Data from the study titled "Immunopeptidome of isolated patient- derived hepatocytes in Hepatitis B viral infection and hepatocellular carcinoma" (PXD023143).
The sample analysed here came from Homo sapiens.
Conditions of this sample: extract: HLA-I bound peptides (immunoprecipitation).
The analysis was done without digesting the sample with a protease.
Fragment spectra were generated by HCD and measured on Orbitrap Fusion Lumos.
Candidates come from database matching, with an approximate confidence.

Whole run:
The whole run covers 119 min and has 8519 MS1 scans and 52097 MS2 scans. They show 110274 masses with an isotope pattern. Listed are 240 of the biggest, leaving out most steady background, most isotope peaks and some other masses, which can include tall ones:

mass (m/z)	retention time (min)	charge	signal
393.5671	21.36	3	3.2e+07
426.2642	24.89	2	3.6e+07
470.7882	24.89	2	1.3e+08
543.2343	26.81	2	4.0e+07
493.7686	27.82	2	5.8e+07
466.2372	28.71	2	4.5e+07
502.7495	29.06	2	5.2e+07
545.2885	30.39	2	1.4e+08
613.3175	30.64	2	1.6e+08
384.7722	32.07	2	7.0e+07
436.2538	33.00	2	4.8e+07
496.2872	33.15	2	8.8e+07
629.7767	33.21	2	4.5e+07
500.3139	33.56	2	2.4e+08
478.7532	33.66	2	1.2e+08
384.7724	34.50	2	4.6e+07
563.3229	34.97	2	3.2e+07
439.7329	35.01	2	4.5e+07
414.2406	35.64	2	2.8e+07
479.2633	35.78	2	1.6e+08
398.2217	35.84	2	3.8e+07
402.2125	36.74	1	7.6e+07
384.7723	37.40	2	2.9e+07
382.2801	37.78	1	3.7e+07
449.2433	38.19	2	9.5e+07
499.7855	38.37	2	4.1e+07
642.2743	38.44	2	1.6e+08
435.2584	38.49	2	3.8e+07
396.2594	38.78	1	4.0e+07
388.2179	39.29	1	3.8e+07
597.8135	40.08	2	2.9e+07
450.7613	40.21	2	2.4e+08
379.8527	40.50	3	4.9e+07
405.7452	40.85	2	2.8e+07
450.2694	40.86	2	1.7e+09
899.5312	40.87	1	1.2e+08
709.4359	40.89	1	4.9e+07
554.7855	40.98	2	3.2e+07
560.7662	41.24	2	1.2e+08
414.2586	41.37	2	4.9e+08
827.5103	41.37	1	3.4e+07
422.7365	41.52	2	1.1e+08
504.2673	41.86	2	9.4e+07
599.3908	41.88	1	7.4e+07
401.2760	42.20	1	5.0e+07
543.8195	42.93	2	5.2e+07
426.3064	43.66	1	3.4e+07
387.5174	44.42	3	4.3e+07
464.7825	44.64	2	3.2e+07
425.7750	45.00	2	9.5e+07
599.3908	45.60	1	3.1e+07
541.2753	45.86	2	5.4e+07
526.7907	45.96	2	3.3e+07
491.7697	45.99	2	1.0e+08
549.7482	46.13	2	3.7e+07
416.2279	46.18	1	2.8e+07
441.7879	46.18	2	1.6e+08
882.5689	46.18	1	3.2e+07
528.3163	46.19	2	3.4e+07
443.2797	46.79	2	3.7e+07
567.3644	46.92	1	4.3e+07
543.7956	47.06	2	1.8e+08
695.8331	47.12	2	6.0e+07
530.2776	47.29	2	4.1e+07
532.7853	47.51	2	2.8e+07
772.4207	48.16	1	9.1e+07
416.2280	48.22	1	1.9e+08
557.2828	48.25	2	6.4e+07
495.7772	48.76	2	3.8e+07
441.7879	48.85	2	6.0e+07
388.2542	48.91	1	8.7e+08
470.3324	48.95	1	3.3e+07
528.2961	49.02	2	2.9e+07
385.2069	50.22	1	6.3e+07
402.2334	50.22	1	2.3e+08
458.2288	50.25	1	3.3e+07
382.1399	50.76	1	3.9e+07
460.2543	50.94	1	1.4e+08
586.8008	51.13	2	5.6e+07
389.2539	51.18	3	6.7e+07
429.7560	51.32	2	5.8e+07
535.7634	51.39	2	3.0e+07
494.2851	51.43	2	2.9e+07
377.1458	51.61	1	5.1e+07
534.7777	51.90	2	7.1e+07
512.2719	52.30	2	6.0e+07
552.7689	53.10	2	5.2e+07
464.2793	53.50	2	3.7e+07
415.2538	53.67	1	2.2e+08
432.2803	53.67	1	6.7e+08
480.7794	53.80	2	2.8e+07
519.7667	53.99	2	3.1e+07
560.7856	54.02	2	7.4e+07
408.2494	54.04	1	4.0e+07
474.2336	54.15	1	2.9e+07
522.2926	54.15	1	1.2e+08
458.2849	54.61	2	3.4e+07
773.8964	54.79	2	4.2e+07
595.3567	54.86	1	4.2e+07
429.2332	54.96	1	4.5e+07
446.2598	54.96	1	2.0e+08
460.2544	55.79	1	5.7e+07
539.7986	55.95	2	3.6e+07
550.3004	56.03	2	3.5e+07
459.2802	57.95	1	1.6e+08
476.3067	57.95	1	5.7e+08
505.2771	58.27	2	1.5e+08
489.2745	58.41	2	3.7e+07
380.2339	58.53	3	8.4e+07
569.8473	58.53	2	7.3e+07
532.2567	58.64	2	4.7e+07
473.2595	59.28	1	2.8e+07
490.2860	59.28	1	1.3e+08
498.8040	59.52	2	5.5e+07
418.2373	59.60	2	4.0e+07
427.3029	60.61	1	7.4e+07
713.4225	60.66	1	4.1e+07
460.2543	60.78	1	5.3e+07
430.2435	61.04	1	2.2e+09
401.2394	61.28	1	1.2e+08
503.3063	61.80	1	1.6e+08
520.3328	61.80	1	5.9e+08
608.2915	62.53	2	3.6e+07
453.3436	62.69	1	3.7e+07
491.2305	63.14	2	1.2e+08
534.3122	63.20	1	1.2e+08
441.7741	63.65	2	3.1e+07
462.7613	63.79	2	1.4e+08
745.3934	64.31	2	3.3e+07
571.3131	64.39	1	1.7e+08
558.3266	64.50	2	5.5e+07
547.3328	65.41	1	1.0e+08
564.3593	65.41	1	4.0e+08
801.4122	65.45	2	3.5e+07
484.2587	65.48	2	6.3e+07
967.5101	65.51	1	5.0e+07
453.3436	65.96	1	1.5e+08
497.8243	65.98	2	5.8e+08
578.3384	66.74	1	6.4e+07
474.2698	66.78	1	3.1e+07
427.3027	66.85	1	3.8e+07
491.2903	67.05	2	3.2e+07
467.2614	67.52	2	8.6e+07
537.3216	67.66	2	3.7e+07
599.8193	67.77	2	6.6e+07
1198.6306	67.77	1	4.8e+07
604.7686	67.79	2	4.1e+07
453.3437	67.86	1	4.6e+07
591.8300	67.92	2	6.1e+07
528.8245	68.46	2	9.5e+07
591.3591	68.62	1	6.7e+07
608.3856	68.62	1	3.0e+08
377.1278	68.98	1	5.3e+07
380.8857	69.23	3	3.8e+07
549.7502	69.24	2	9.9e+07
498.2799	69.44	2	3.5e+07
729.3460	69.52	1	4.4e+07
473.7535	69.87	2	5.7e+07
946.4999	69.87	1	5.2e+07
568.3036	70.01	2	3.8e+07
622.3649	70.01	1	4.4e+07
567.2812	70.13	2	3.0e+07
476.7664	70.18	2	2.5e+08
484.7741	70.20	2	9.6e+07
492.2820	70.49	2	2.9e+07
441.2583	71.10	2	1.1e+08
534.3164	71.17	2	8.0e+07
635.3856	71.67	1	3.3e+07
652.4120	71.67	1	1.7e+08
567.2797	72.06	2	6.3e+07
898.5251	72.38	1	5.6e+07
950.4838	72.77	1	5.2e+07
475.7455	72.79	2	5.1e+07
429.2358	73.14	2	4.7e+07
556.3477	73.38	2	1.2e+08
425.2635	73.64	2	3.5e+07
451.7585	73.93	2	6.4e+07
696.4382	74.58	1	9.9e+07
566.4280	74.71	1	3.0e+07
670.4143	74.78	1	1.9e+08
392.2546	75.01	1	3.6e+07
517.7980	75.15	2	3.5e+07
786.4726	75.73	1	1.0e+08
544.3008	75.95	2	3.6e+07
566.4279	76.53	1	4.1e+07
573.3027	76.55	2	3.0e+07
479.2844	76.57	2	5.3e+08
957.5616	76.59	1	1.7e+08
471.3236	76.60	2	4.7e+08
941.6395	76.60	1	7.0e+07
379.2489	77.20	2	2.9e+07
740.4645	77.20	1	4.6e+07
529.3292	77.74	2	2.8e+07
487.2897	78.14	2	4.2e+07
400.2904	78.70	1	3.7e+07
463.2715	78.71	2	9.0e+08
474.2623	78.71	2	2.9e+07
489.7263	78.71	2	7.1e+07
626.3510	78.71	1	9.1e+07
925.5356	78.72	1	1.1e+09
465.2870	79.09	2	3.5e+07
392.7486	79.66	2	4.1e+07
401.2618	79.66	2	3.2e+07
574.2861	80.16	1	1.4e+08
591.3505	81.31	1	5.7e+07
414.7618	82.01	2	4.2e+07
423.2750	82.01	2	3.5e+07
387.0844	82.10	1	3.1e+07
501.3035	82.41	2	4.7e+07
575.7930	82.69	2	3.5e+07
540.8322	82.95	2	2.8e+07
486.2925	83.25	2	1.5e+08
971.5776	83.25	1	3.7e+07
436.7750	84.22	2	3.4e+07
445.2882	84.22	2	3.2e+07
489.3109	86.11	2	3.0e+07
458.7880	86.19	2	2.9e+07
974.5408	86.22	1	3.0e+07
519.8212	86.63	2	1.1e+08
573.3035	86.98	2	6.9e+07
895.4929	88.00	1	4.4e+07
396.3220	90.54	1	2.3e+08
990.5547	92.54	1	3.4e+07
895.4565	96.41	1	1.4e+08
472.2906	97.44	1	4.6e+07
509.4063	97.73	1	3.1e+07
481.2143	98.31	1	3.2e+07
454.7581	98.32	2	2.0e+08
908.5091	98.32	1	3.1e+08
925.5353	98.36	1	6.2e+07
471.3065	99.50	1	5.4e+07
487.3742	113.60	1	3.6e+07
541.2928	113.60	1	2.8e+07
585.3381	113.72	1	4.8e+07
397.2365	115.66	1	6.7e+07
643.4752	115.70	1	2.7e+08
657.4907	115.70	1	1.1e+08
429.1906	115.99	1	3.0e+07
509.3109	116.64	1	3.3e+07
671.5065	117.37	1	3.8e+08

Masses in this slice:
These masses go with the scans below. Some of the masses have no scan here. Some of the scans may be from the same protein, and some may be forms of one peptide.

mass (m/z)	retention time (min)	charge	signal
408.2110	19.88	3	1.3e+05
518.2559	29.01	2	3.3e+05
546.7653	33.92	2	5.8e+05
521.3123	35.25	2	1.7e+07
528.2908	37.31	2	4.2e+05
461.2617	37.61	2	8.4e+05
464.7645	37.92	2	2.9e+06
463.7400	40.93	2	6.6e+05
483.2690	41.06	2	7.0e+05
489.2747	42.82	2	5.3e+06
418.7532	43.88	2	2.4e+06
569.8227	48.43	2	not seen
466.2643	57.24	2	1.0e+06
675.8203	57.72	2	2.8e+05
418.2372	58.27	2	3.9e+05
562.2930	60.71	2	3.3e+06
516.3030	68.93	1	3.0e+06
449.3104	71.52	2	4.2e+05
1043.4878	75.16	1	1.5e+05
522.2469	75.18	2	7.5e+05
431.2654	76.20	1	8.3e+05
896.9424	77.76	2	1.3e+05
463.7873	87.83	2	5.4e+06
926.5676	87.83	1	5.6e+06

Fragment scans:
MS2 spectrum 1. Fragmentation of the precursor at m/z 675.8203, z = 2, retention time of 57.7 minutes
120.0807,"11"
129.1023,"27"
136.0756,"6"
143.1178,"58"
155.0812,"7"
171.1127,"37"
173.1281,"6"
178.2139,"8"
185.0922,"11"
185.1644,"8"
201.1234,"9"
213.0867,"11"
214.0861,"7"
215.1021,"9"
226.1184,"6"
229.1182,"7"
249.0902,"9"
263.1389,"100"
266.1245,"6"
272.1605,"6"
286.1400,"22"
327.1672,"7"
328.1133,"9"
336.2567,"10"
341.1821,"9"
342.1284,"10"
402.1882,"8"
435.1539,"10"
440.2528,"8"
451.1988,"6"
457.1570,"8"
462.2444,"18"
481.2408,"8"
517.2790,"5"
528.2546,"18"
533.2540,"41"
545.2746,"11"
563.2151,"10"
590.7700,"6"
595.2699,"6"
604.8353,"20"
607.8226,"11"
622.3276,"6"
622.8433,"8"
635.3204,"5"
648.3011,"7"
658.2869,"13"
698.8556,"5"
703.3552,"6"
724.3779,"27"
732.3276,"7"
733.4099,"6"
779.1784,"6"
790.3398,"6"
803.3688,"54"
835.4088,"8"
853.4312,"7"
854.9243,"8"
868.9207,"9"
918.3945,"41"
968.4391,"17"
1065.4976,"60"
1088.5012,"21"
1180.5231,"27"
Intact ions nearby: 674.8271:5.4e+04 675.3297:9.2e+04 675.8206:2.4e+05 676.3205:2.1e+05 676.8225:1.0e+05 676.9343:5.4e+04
Peak labels: y2 = 263.1389, y10 = 1065.4976, a2 = 143.1178, y10++ = 533.2540, b2 = 171.1127, y11 = 1180.5231, y7 = 724.3779, b3 = 286.1400, b11 = 1088.5012, y5 = 528.2546, PVHGA internal = 462.2444, y9 = 968.4391, DP internal = 213.0867, imm. F = 120.0807, DP-CO internal = 185.0922, PDE internal = 342.1284, DPD internal = 328.1133, VD internal = 215.1021, y8-H2O = 835.4088, DPDE internal = 457.1570, GAP internal = 226.1184, HGA internal = 266.1245, y11++ = 590.7700
Candidates, best first:
1. AVDPDEPVHGAPF (prob. 98%)
From: Desmocollin-3 (DSC3, Q14574), a common contaminant

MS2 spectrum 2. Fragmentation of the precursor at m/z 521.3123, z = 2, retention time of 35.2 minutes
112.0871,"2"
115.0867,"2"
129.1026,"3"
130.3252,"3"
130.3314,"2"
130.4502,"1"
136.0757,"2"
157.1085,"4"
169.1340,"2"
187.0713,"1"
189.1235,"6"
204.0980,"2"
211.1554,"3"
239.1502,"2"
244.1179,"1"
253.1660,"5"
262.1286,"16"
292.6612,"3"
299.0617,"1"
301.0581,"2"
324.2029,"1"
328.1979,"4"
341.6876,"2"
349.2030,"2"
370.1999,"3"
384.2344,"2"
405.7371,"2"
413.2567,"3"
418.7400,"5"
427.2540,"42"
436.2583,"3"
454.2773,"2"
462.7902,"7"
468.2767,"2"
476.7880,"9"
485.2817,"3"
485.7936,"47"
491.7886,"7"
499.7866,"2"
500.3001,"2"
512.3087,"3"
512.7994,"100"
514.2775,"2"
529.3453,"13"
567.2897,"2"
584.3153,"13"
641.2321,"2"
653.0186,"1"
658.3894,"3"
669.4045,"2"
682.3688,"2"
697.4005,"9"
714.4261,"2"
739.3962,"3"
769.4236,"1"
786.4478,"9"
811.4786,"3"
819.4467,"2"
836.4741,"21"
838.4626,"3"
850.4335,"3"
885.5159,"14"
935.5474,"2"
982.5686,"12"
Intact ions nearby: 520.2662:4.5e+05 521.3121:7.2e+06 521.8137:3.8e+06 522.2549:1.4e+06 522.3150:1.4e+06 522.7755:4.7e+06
Peak labels: p-NH3++ = 512.7994, b7++ = 427.2540, b7-NH3 = 836.4741, y8 = 885.5159, b5 = 584.3153, y5 = 529.3453, y7 = 786.4478, b8++ = 476.7880, b6 = 697.4005, y2 = 189.1235, b7-NH3++ = 418.7400, y3-NH3 = 328.1979, y6 = 658.3894, p-H2O++ = 512.3087, b5++ = 292.6612, b8-NH3 = 935.5474, a6 = 669.4045, b3 = 384.2344, b8-NH3++ = 468.2767, b5-NH3 = 567.2897, b6++ = 349.2030, b2-NH3 = 239.1502, imm. R-NH3 = 112.0871, y7-NH3 = 769.4236
Candidates, best first:
1. RVQEALRVA (prob. 99%)
From: Hyaluronidase-2 (HYAL2, Q12891)

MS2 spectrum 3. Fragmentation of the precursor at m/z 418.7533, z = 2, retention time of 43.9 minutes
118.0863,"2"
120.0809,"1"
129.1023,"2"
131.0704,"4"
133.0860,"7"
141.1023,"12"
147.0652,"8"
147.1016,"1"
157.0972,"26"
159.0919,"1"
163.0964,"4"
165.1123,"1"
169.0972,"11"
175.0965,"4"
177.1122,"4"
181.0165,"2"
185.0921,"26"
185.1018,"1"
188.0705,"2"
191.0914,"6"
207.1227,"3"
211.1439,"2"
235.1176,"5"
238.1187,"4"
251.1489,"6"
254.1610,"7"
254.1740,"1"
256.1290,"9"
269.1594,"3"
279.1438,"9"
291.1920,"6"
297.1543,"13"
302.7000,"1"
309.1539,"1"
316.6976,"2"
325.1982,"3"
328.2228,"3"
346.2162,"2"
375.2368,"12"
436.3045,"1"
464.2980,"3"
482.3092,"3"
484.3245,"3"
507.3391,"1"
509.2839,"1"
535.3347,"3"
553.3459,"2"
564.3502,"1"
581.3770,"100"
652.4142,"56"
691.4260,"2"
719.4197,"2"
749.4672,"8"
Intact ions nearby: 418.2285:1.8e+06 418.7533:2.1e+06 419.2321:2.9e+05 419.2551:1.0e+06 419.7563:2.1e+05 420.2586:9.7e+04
Peak labels: y5 = 581.3770, y6 = 652.4142, b2 = 185.0921, a2 = 157.0972, PA-CO internal = 141.1023, y7++ = 375.2368, PA internal = 169.0972, b3 = 256.1290, y7 = 749.4672, PR internal = 254.1610, y5++ = 291.1920, b3-H2O = 238.1187, y3 = 328.2228, y4 = 484.3245, APR internal = 325.1982, PRPL internal = 464.2980, b7 = 719.4197, a7 = 691.4260, y1 = 118.0863, PL internal = 211.1439, y5-NH3 = 564.3502, b5 = 509.2839
Candidates, best first:
1. SPAPRPLV (prob. 99%)
From: Rho family-interacting cell polarization regulator 1 (RIPOR1, Q6ZS17)

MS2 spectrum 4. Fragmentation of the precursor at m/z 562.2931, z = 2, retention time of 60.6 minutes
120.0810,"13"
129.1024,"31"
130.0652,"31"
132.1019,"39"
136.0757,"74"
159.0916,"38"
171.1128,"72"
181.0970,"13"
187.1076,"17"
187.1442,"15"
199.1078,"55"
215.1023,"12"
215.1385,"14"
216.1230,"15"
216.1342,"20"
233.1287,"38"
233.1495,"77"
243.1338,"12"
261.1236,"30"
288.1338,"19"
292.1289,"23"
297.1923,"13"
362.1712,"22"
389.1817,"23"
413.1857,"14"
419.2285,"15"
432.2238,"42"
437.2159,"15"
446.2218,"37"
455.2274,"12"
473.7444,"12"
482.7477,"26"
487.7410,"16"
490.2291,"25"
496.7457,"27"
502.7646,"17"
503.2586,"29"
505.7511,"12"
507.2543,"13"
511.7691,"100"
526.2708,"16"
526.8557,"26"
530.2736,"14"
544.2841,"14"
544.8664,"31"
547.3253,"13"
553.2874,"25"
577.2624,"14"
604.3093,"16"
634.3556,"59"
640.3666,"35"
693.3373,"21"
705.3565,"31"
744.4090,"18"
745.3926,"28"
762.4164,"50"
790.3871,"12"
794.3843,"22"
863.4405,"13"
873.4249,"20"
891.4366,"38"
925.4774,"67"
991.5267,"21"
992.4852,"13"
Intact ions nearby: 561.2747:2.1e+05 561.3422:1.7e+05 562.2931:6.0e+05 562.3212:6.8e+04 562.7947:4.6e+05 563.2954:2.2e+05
Peak labels: y8++ = 511.7691, y2 = 233.1495, imm. Y = 136.0757, a2 = 171.1128, y7 = 925.4774, y5 = 634.3556, b2 = 199.1078, y6 = 762.4164, y1 = 132.1019, imm. W = 159.0916, b7 = 891.4366, PY-CO internal = 233.1287, b7++ = 446.2218, b6 = 705.3565, PY internal = 261.1236, y8-NH3++ = 503.2586, y6-NH3 = 745.3926, b8++ = 496.7457, b4 = 490.2291, p-H2O++ = 553.2874, PYQ internal = 389.1817, YQ internal = 292.1289, b3 = 362.1712, SK internal = 216.1342, b7-H2O = 873.4249, WT internal = 288.1338, y6-H2O = 744.4090, y8-H2O++ = 502.7646, b8-H2O++ = 487.7410, PYQSK internal = 604.3093, y3 = 419.2285, b7-H2O++ = 437.2159, y2-H2O = 215.1385, b5 = 577.2624, QSKW internal = 530.2736, b2-H2O = 181.0970, y4 = 547.3253, b8 = 992.4852, a7 = 863.4405, YQSK internal = 507.2543, PYQSKW internal = 790.3871
Candidates, best first:
1. TPYQSKWTI (prob. 99%)
From: Replication protein A 70 kDa DNA-binding subunit (RPA1, P27694)

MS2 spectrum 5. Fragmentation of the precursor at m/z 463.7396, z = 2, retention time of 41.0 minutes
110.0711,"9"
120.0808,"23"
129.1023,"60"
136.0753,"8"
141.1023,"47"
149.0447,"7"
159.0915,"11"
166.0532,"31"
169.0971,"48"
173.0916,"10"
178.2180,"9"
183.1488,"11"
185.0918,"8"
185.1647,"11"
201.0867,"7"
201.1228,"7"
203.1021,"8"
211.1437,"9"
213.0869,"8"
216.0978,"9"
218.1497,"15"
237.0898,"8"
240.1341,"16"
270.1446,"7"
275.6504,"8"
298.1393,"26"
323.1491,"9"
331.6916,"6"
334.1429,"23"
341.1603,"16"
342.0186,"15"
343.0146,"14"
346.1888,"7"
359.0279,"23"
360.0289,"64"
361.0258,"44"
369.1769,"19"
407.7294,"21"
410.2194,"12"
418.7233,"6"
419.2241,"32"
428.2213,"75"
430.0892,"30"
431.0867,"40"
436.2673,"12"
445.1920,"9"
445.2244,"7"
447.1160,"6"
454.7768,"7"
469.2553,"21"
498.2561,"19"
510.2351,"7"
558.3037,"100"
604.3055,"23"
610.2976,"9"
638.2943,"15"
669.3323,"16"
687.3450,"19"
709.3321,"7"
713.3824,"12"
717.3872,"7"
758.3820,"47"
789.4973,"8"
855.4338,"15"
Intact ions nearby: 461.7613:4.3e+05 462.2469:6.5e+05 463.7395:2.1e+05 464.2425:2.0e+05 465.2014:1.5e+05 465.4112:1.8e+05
Peak labels: y5 = 558.3037, y8++ = 428.2213, b2 = 169.0971, a2 = 141.1023, y7 = 758.3820, PAE internal = 298.1393, PGWK internal = 469.2553, b4 = 369.1769, y6 = 687.3450, PGW internal = 341.1603, y6-H2O = 669.3323, b3 = 240.1341, y8 = 855.4338, PAEPGW internal = 638.2943, y2 = 218.1497, imm. W = 159.0915, y2-NH3 = 201.1228, b7 = 709.3321
Candidates, best first:
1. APAEPGWKA (prob. 99%)
From: Zinc finger C3HC-type protein 1 (ZC3HC1, Q86WB0)

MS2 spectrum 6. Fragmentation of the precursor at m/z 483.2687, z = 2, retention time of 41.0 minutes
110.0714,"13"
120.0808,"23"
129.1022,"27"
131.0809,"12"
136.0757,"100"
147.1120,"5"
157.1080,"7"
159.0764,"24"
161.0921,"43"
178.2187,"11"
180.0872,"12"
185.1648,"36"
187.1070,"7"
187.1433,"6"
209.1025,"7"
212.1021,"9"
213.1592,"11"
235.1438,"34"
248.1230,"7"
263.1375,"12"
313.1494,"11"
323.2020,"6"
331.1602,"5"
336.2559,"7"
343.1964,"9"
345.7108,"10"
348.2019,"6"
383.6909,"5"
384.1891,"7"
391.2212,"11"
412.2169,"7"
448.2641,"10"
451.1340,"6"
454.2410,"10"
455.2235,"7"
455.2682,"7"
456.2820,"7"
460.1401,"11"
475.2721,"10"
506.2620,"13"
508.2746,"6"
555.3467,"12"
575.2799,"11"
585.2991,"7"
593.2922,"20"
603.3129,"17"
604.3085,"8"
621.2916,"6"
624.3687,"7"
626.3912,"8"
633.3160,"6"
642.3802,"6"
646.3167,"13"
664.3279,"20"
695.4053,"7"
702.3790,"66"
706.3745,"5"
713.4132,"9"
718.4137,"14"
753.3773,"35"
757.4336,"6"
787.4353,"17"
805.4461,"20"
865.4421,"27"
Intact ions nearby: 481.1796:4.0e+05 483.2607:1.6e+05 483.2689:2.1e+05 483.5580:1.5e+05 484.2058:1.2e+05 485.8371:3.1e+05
Peak labels: imm. Y = 136.0757, y2 = 161.0921, a2 = 185.1648, y7 = 753.3773, b7 = 805.4461, b7-H2O = 787.4353, b6 = 718.4137, KDVY internal = 506.2620, b5 = 555.3467, b2 = 213.1592, VKD internal = 343.1964, y3 = 248.1230, b4 = 456.2820
Candidates, best first:
1. LVKDVYSAA (prob. 98%)
From: Influenza virus NS1A-binding protein (IVNS1ABP, Q9Y6Y0)

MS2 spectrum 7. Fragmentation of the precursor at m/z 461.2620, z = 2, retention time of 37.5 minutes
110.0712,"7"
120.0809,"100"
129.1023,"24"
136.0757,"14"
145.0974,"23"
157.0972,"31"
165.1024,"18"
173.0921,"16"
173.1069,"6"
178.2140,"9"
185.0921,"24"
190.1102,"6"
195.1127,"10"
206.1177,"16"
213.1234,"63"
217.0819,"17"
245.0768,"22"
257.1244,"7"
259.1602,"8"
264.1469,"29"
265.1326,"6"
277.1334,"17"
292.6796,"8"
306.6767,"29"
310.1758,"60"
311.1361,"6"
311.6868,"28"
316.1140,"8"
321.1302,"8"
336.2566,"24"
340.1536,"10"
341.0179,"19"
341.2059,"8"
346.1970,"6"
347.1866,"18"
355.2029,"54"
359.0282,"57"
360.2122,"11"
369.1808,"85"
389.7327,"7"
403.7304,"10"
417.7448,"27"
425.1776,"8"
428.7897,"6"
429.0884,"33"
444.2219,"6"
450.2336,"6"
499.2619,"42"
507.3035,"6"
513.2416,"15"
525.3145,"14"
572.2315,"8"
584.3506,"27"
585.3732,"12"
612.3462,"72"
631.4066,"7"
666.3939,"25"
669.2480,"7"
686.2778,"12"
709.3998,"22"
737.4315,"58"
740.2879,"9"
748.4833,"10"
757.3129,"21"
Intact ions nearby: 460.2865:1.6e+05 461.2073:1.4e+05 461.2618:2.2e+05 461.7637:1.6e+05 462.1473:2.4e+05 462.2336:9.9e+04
Peak labels: b6 = 612.3462, y2 = 213.1234, y3 = 310.1758, y7 = 737.4315, b7++ = 355.2029, b5 = 499.2619, a2 = 157.0972, b6++ = 306.6767, a6 = 584.3506, y8++ = 417.7448, y6 = 666.3939, b2 = 185.0921, b7 = 709.3998, PASRI internal = 525.3145, y7-H2O++ = 360.2122, b8++ = 403.7304, y2-H2O = 195.1127, b7-H2O++ = 346.1970
Candidates, best first:
1. SPASRIPPP (prob. 99%)
From: DENN domain-containing protein 4B (DENND4B, O75064)

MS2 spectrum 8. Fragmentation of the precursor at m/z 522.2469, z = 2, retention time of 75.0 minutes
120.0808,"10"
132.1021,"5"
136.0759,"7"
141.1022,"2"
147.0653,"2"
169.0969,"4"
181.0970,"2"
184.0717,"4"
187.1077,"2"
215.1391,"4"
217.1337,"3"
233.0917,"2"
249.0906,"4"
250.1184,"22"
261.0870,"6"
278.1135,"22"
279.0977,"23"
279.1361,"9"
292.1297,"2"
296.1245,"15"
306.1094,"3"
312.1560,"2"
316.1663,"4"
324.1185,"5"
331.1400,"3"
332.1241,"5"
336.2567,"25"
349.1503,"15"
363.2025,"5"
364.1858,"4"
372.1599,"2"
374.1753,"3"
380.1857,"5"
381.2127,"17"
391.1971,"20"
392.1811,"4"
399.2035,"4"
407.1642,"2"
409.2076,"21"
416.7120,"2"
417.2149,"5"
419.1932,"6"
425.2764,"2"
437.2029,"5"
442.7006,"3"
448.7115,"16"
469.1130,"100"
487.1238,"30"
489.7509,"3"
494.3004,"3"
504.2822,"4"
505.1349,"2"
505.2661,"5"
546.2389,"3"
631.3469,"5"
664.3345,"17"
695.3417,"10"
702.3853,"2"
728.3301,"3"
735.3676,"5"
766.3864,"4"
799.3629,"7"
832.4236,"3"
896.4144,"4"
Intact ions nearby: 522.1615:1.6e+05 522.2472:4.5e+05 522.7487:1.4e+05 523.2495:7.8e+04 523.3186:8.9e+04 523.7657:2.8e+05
Peak labels: b2 = 278.1135, a2 = 250.1184, b3 = 349.1503, imm. F = 120.0808, y6 = 695.3417, y2 = 279.1361, imm. Y = 136.0759, b2-NH3 = 261.0870, y3 = 380.1857, y1 = 132.1021, PAFT internal = 417.2149, y6-CH4SO = 631.3469, b3-NH3 = 332.1241, y7 = 766.3864, y2-CH4SO = 215.1391, PAF internal = 316.1663, b3-H2O = 331.1400, y7-CH4SO = 702.3853
Candidates, best first:
1. NYAPAFTM[+15.9949]L (prob. 99%)
From: Superkiller complex protein 3 (SKIC3, Q6PGP7)

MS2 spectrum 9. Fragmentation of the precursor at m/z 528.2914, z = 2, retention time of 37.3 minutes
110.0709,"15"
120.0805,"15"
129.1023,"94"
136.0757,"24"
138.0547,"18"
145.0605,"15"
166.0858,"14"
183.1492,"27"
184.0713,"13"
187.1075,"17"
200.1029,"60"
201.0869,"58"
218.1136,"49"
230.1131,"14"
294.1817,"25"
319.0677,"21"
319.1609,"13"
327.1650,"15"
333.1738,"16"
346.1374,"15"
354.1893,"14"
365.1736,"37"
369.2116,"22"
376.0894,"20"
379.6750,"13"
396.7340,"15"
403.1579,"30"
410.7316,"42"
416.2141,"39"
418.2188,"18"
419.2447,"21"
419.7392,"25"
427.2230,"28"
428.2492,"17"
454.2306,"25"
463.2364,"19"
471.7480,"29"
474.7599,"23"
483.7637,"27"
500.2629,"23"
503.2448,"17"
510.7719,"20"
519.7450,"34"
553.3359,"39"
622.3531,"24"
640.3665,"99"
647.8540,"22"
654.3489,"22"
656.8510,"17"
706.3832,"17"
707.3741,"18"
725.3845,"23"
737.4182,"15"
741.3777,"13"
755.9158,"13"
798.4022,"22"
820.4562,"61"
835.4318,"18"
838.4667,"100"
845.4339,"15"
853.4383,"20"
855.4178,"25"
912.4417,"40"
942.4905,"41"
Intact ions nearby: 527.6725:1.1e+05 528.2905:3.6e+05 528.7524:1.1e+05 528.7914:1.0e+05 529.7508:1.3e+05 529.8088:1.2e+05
Peak labels: b8 = 838.4667, b6 = 640.3665, b8-H2O = 820.4562, y2-H2O = 200.1029, y2-NH3 = 201.0869, y2 = 218.1136, b8-H2O++ = 410.7316, y9 = 942.4905, b5 = 553.3359, y4 = 416.2141, y9++ = 471.7480, b9++ = 483.7637, a2 = 183.1492, b8++ = 419.7392, b6-H2O = 622.3531, b9-H2O++ = 474.7599, b7++ = 369.2116, y9-NH3++ = 463.2364, VS internal = 187.1075, y5 = 503.2448, b7 = 737.4182, y8 = 845.4339, PTQ internal = 327.1650, TQ internal = 230.1131, y3 = 319.1609
Candidates, best first:
1. LPKDVSPTQA (prob. 99%)
From: Conserved oligomeric Golgi complex subunit 1 (COG1, Q8WTW3)

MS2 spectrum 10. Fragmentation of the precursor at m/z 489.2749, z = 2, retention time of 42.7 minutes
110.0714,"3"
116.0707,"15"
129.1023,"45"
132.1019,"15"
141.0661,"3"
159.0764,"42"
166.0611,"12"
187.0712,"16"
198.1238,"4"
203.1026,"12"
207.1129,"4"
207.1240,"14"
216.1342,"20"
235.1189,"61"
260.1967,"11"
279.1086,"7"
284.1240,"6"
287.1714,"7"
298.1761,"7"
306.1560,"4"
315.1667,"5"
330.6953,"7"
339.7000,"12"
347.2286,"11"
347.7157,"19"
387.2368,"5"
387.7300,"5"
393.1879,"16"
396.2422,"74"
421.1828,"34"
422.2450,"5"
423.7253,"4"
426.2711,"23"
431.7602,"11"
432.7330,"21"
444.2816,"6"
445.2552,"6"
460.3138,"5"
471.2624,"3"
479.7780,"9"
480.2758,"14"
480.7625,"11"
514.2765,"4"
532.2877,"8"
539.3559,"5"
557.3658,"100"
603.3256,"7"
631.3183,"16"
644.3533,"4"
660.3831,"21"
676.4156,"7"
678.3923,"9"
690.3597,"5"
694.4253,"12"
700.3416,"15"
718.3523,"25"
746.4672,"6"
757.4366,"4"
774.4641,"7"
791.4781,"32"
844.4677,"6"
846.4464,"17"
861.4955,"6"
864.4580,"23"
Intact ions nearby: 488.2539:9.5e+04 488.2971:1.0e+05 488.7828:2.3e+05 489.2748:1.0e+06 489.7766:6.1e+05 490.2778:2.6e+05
Peak labels: y5 = 557.3658, y7++ = 396.2422, PH internal = 235.1189, a2 = 159.0764, b4 = 421.1828, y7 = 791.4781, b7 = 718.3523, PLSK internal = 426.2711, PHPLSK internal = 660.3831, SK internal = 216.1342, y6++ = 347.7157, b8 = 846.4464, b2 = 187.0712, b6 = 631.3183, a4 = 393.1879, y1 = 132.1019, b7-H2O = 700.3416, PH-CO internal = 207.1240, y6 = 694.4253, y8++ = 431.7602, y3 = 347.2286, p-NH3++ = 480.7625, y2 = 260.1967, PHPLS internal = 532.2877, PLS internal = 298.1761, y6-H2O = 676.4156, a6 = 603.3256, b3 = 284.1240, PHPL internal = 445.2552, y7-NH3++ = 387.7300, y5-H2O = 539.3559, y7-H2O++ = 387.2368, y4 = 460.3138, a7 = 690.3597, SK-H2O internal = 198.1238, APH internal = 306.1560, b8++ = 423.7253, imm. H = 110.0714
Candidates, best first:
1. DAPHPLSKI (prob. 99%)
From: Ornithine decarboxylase antizyme 2 (OAZ2, O95190)

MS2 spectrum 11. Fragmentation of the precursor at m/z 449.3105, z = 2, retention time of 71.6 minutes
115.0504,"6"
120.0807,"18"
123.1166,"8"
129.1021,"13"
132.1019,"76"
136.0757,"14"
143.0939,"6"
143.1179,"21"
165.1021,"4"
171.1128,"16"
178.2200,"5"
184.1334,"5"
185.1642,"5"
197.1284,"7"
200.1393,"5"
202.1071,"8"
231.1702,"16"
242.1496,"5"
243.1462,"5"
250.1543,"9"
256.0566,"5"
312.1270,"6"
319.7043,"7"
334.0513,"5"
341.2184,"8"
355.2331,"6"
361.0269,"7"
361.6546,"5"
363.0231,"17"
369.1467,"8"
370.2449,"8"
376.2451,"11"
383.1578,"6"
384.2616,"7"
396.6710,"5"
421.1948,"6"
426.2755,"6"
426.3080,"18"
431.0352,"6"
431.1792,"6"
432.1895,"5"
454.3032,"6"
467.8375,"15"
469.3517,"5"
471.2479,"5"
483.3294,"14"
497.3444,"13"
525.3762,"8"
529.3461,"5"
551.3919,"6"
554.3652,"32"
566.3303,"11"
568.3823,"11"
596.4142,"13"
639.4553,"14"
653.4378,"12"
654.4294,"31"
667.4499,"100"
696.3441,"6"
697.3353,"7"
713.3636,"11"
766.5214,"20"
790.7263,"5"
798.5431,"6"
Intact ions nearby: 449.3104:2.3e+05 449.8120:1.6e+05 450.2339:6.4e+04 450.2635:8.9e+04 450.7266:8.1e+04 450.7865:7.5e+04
Peak labels: b7 = 667.4499, y1 = 132.1019, b6 = 554.3652, a2 = 143.1179, b8 = 766.5214, KIAL internal = 426.3080, y2 = 231.1702, b2 = 171.1128, b5 = 483.3294, a7 = 639.4553, b4 = 370.2449, AAKI internal = 384.2616, y8 = 798.5431, b3 = 242.1496, AK internal = 200.1393
Candidates, best first:
1. VAAKIALVI (prob. 99%)
From: Microtubule-actin cross-linking factor 1, isoforms 1/2/3/4/5 (MACF1, Q9UPN3)

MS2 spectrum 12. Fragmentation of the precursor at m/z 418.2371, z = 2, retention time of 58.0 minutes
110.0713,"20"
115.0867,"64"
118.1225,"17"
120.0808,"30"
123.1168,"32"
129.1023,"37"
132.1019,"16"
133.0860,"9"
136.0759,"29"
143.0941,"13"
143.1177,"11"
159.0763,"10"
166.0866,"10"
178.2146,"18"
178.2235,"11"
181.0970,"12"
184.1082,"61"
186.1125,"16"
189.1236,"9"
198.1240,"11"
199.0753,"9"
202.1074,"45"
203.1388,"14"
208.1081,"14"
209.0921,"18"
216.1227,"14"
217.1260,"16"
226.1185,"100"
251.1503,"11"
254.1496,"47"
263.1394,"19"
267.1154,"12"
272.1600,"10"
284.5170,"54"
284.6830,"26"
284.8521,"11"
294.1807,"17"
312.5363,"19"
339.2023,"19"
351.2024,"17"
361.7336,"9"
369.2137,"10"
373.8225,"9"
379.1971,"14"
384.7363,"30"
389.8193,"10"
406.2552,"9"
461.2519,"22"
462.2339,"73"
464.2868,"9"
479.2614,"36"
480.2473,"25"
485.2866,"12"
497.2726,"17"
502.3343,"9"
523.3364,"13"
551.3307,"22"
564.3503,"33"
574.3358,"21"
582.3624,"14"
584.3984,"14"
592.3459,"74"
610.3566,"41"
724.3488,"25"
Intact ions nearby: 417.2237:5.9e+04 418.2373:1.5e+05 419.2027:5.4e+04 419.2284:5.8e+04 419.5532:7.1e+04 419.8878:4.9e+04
Peak labels: b2 = 226.1185, y5-H2O = 592.3459, y5 = 610.3566, y4-H2O = 479.2614, imm. H = 110.0713, b3 = 339.2023, b2-NH3 = 209.0921, y4 = 497.2726, y1 = 132.1019, b2-H2O = 208.1081, a2 = 198.1240, y2-H2O = 251.1503
Candidates, best first:
1. PQIVEHL (prob. 45%)
2. GPALPNGPL (prob. 5%)
3. other (prob. 50%)
The fragments do not clearly separate these candidates.

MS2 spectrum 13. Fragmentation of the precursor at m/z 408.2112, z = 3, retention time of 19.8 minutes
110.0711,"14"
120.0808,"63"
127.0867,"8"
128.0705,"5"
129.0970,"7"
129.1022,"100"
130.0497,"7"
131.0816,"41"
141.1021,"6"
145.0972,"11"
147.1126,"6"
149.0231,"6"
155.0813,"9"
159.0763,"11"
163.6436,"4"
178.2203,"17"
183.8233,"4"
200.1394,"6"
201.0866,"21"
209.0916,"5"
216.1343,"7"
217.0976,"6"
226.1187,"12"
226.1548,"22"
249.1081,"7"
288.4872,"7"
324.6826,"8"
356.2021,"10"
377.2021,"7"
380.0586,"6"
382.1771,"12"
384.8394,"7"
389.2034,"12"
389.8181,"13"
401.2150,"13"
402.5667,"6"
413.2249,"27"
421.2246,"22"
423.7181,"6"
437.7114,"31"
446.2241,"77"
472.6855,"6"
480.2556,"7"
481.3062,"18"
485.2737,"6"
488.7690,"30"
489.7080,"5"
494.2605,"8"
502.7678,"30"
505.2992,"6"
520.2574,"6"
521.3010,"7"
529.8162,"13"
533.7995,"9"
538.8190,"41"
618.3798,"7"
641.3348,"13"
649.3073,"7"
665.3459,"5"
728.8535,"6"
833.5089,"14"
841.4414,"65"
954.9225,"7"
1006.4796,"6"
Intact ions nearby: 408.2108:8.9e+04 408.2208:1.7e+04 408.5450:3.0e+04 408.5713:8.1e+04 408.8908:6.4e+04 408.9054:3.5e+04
Peak labels: y4 = 446.2241, b7-NH3++ = 437.7114, b8++ = 502.7678, b2 = 226.1548, y2-H2O = 201.0866, imm. H = 110.0711, b6++ = 389.2034, b5++ = 324.6826, PREHE internal = 649.3073
Candidates, best first:
1. KPREHENLEA (prob. 90%)
From: Junctional cadherin 5-associated protein (JCAD, Q9P266)

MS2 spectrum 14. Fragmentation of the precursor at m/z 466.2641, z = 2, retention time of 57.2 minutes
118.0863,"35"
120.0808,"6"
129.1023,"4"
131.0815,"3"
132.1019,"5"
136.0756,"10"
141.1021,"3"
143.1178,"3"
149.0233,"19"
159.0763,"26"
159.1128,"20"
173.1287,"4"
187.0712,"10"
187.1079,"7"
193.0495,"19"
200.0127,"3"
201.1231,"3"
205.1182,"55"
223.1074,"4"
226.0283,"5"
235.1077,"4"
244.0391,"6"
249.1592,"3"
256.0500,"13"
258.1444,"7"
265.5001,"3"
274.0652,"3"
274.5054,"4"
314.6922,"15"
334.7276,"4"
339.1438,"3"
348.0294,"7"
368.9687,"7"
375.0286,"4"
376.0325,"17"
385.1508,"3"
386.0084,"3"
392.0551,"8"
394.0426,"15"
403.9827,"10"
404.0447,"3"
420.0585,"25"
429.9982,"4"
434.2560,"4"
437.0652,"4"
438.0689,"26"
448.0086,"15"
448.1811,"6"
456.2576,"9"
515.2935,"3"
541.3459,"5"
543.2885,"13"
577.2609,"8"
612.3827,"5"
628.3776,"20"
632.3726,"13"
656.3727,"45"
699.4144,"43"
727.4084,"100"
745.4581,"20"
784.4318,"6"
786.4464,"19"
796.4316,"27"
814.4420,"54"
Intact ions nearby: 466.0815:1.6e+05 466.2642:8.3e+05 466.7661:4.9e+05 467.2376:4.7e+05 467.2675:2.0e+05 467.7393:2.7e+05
Peak labels: b7 = 727.4084, y2 = 205.1182, b8 = 814.4420, b6 = 656.3727, a7 = 699.4144, y1 = 118.0863, b8-H2O = 796.4316, a2 = 159.0763, a6 = 628.3776, y7 = 745.4581, a8 = 786.4464, b5 = 543.2885, y6 = 632.3726, b2 = 187.0712, b4 = 456.2576, y2-H2O = 187.1079, y3-H2O = 258.1444, SL-CO internal = 173.1287, SL internal = 201.1231, a5 = 515.2935
Candidates, best first:
1. DAIRSLASV (prob. 99%)
From: ATP-dependent RNA helicase DDX50 (DDX50, Q9BQ39)

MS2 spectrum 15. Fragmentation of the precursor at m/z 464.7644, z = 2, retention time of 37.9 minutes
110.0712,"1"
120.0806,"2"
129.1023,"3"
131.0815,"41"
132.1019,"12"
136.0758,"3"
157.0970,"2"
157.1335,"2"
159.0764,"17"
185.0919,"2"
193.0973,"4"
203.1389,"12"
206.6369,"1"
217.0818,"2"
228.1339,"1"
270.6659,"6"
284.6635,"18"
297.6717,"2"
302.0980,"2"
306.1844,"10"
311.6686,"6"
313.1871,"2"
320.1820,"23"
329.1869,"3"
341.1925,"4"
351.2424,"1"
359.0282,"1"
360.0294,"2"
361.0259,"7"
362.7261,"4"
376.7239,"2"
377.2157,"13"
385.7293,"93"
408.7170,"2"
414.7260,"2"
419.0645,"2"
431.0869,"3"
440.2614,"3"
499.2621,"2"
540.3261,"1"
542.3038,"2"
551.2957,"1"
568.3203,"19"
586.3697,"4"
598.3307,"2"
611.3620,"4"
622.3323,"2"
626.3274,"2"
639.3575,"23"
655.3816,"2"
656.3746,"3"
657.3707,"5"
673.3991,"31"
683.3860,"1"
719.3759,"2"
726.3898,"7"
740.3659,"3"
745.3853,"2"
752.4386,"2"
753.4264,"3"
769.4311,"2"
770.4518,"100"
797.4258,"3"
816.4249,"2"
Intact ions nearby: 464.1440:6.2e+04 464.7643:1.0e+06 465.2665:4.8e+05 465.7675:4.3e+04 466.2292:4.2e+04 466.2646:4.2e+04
Peak labels: y7 = 770.4518, y7++ = 385.7293, a2 = 131.0815, y6 = 673.3991, PSRVQA internal = 639.3575, PSRVQ internal = 568.3203, b2 = 159.0764, y7-NH3++ = 377.2157, y1 = 132.1019, y2 = 203.1389, b7 = 726.3898, y5 = 586.3697, PSR internal = 341.1925, y6-NH3 = 656.3746, y7-NH3 = 753.4264, PSRV internal = 440.2614, b8 = 797.4258, b5 = 499.2621, a8 = 769.4311, b6 = 598.3307, y7-H2O = 752.4386, y7-H2O++ = 376.7239, y3-H2O = 313.1871, PS-CO internal = 157.0970, PS internal = 185.0919, a3 = 228.1339
Candidates, best first:
1. SAPSRVQAL (prob. 99%)
From: DENN domain-containing protein 4B (DENND4B, O75064)

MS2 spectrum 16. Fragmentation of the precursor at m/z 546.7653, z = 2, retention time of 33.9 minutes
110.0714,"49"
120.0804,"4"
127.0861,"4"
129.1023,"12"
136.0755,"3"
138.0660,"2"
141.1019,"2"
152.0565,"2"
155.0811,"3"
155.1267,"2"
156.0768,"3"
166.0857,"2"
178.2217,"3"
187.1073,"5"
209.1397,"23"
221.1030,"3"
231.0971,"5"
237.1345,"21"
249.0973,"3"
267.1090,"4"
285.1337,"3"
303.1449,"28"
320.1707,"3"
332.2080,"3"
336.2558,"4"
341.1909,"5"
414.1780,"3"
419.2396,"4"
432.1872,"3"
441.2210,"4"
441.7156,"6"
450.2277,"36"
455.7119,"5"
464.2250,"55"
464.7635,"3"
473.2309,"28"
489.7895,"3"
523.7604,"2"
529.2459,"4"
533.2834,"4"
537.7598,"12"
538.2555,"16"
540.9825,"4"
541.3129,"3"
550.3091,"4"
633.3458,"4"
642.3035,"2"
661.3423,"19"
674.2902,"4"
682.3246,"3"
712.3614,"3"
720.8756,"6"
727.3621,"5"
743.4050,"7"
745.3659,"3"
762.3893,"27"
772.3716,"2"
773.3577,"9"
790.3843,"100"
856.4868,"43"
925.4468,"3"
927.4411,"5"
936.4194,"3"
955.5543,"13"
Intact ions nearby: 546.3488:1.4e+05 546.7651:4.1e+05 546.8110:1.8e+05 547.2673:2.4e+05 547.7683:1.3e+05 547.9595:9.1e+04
Peak labels: b7 = 790.3843, b8++ = 464.2250, imm. H = 110.0714, y2 = 303.1449, a7 = 762.3893, b6 = 661.3423, p-NH3++ = 538.2555, p-H2O++ = 537.7598, y7 = 773.3577, b8-NH3++ = 455.7119, b8 = 927.4411, a6 = 633.3458, b3 = 419.2396, b5 = 533.2834, EH internal = 267.1090, y6 = 674.2902, imm. F = 120.0804, y8 = 936.4194, y3 = 432.1872, EH-H2O internal = 249.0973, y3-H2O = 414.1780, b2 = 320.1707, y2-H2O = 285.1337, imm. Y = 136.0755, y1 = 166.0857, b7-H2O = 772.3716
Candidates, best first:
1. RYVGGQEHF (prob. 99%)
From: Alpha-1-acid glycoprotein 1 (ORM1, P02763)

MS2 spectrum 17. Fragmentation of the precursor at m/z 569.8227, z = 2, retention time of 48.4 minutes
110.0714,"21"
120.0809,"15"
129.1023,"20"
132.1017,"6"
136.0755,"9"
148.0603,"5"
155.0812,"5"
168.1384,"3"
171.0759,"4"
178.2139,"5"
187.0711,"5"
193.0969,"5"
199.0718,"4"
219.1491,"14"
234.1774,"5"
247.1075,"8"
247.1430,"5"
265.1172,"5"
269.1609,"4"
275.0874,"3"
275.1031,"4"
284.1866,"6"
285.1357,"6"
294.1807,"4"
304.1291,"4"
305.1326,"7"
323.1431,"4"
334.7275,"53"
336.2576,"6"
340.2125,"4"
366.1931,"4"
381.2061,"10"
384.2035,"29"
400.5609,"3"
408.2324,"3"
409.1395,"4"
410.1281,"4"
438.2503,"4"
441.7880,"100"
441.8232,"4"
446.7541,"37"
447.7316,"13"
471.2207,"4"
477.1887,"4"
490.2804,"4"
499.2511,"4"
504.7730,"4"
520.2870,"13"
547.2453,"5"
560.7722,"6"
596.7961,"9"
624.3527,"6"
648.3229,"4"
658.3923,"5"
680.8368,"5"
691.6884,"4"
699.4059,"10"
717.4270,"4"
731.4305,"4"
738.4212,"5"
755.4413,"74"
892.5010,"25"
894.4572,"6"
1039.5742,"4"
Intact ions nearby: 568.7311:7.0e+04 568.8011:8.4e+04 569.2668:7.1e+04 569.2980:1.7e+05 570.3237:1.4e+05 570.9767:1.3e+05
Peak labels: y6 = 755.4413, y7++ = 446.7541, b3 = 384.2035, y7 = 892.5010, imm. H = 110.0714, imm. F = 120.0809, a2 = 219.1491, y8++ = 520.2870, b7++ = 447.7316, FH internal = 285.1357, b7 = 894.4572, y1 = 132.1017, y6-NH3 = 738.4212, y5 = 658.3923, b2 = 247.1430, y8 = 1039.5742, b3-H2O = 366.1931
Candidates, best first:
1. VFHPRQELI (prob. 99%)
From: Coatomer subunit alpha (COPA, P53621)

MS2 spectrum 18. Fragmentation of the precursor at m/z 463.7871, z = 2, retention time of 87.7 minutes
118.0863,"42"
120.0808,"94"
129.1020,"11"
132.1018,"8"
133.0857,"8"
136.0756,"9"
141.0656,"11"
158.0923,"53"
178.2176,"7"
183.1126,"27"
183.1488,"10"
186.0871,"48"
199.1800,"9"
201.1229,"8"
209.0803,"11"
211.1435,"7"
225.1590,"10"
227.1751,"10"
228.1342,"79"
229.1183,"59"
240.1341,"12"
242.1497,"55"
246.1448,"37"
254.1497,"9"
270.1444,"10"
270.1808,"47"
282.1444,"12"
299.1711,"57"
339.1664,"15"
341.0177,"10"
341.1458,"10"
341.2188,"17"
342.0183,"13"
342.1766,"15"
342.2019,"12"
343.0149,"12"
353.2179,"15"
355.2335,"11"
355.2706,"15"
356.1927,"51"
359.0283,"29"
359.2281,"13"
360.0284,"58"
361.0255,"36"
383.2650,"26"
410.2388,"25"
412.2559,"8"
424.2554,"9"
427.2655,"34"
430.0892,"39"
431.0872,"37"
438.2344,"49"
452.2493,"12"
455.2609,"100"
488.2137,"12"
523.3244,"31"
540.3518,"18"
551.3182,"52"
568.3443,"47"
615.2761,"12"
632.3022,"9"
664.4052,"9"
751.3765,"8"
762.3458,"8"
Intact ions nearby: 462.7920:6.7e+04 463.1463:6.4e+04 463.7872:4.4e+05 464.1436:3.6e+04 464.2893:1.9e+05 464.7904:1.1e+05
Peak labels: b5 = 455.2609, y2-H2O = 228.1342, y2-NH3 = 229.1183, b3 = 299.1711, LQ internal = 242.1497, a2 = 158.0923, b6-NH3 = 551.3182, b4 = 356.1927, b5-NH3 = 438.2344, b2 = 186.0871, b6 = 568.3443, LGV internal = 270.1808, y1 = 118.0863, y2 = 246.1448, a5 = 427.2655, LGVI internal = 383.2650, a6 = 540.3518, y3-H2O = 341.2188, b4-NH3 = 339.1664, y3 = 359.2281, b3-NH3 = 282.1444, y3-NH3 = 342.2019, ILQ internal = 355.2335, IL internal = 227.1751, IL-CO internal = 199.1800, b7-NH3 = 664.4052
Candidates, best first:
1. NALGVILQV (prob. 98%)
From: Superkiller complex protein 2 (SKIC2, Q15477)

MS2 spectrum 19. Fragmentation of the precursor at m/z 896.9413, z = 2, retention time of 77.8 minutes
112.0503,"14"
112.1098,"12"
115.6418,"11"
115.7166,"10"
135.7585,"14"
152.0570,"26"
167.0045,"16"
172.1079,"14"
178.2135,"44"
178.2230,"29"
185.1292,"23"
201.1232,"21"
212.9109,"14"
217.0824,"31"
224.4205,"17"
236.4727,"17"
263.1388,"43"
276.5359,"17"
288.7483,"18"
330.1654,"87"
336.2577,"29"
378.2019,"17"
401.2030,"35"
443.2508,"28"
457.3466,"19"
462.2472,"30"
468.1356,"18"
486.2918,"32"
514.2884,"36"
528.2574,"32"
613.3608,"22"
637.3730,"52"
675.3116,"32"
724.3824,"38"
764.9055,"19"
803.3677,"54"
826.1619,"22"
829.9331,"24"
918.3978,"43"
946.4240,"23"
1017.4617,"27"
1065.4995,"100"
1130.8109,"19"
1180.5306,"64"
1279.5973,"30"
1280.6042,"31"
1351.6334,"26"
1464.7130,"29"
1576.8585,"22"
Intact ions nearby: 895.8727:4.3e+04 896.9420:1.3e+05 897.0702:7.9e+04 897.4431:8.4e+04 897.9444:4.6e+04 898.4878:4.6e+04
Against scan 1, the neutral mass is about 442.24 Da heavier. The peaks in common include that scan's y2, y5, y7, y10 and y11. Moved by the same mass: scan 1's b2 to 613.3608 (b6 here).
Peak labels: y10 = 1065.4995, b3 = 330.1654, y11 = 1180.5306, y2 = 263.1388, y7 = 724.3824, b5 = 514.2884, a5 = 486.2918, y5 = 528.2574, PDEPVH internal = 675.3116, y12 isotope = 1280.6042, b2 = 217.0824, y12 = 1279.5973, PVHGA internal = 462.2472, b4 = 443.2508, b6 = 613.3608
Candidates, best first:
1. TDILAVDPDEPVHGAPF (prob. 99%)
From: Desmocollin-3 (DSC3, Q14574), a common contaminant

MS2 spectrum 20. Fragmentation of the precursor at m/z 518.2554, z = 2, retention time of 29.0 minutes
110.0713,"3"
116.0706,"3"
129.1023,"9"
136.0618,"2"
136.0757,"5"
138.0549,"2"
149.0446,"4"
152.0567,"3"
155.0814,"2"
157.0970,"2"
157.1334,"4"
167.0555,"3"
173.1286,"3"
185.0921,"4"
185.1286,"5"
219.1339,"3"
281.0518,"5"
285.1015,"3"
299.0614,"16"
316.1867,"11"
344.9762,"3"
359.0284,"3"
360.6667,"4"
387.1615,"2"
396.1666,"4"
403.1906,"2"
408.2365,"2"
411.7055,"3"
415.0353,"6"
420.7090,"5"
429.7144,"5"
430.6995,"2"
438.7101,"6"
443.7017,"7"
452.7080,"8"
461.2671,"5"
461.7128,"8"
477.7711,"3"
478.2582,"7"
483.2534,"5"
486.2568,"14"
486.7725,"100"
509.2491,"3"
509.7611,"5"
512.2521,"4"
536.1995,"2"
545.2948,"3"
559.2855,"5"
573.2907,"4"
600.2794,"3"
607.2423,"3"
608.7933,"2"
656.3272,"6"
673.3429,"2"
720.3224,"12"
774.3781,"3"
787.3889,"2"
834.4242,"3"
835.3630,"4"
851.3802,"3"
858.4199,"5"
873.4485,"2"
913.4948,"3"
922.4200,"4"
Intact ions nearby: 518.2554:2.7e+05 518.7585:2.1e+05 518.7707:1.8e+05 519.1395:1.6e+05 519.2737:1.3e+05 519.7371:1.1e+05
Peak labels: p-CH4SO++ = 486.2568, b6 = 720.3224, y3 = 316.1867, y8++ = 461.7128, b8++ = 452.7080, b8-H2O++ = 443.7017, b6-CH4SO = 656.3272, y8-CH4SO++ = 429.7144, b2 = 185.1286, y8-CH4SO = 858.4199, b6++ = 360.6667, b5 = 573.2907, y8 = 922.4200, a2 = 157.1334, a5 = 545.2948, y7 = 851.3802, p-H2O++ = 509.2491, imm. H = 110.0713, y5 = 600.2794, y2 = 219.1339, y7-CH4SO = 787.3889, y6-CH4SO = 673.3429, NHHM[+15.9949] internal = 536.1995
Candidates, best first:
1. IANHHM[+15.9949]PSI (prob. 99%)
From: SHC-transforming protein 2 (SHC2, P98077)

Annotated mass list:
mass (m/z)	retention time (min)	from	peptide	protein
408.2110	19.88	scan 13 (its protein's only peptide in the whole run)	KPREHENLEA	JCAD (rests on one peptide)
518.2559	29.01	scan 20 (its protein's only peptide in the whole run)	IANHHM[+15.9949]PSI	SHC2 (rests on one peptide)
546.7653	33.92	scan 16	RYVGGQEHF	ORM1
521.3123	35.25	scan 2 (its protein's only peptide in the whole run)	RVQEALRVA	HYAL2 (rests on one peptide)
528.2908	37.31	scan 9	LPKDVSPTQA	COG1
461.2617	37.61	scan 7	SPASRIPPP	DENND4B
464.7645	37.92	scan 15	SAPSRVQAL	DENND4B
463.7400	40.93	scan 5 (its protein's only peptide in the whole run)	APAEPGWKA	ZC3HC1 (rests on one peptide)
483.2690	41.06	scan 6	LVKDVYSAA	IVNS1ABP
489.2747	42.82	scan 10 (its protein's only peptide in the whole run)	DAPHPLSKI	OAZ2 (rests on one peptide)
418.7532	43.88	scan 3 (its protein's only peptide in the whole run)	SPAPRPLV	RIPOR1 (rests on one peptide)
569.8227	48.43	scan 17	VFHPRQELI	COPA
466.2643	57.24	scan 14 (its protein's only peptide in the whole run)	DAIRSLASV	DDX50 (rests on one peptide)
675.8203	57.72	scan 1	AVDPDEPVHGAPF	DSC3, a contaminant
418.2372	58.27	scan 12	PQIVEHL (only a guess)	-
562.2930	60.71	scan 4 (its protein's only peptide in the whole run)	TPYQSKWTI	RPA1 (rests on one peptide)
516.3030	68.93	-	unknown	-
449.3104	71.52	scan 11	VAAKIALVI	MACF1
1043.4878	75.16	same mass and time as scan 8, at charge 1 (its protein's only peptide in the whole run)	NYAPAFTM[+15.9949]L	SKIC3 (rests on one peptide)
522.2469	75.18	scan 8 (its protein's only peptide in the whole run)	NYAPAFTM[+15.9949]L	SKIC3 (rests on one peptide)
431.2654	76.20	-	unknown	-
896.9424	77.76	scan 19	TDILAVDPDEPVHGAPF	DSC3, a contaminant
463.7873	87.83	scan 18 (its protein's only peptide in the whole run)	NALGVILQV	SKIC2 (rests on one peptide)
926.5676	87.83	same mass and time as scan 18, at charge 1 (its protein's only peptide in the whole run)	NALGVILQV	SKIC2 (rests on one peptide)

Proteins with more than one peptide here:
- Scans 1 and 19: 2 peptides of Desmocollin-3 (DSC3, Q14574), a common contaminant. These scans cover residues 592-608 of its 896 residues.
- Scans 7 and 15: 2 peptides of DENN domain-containing protein 4B (DENND4B, O75064). These scans cover residues 785-793 and 1071-1079 of its 1496 residues.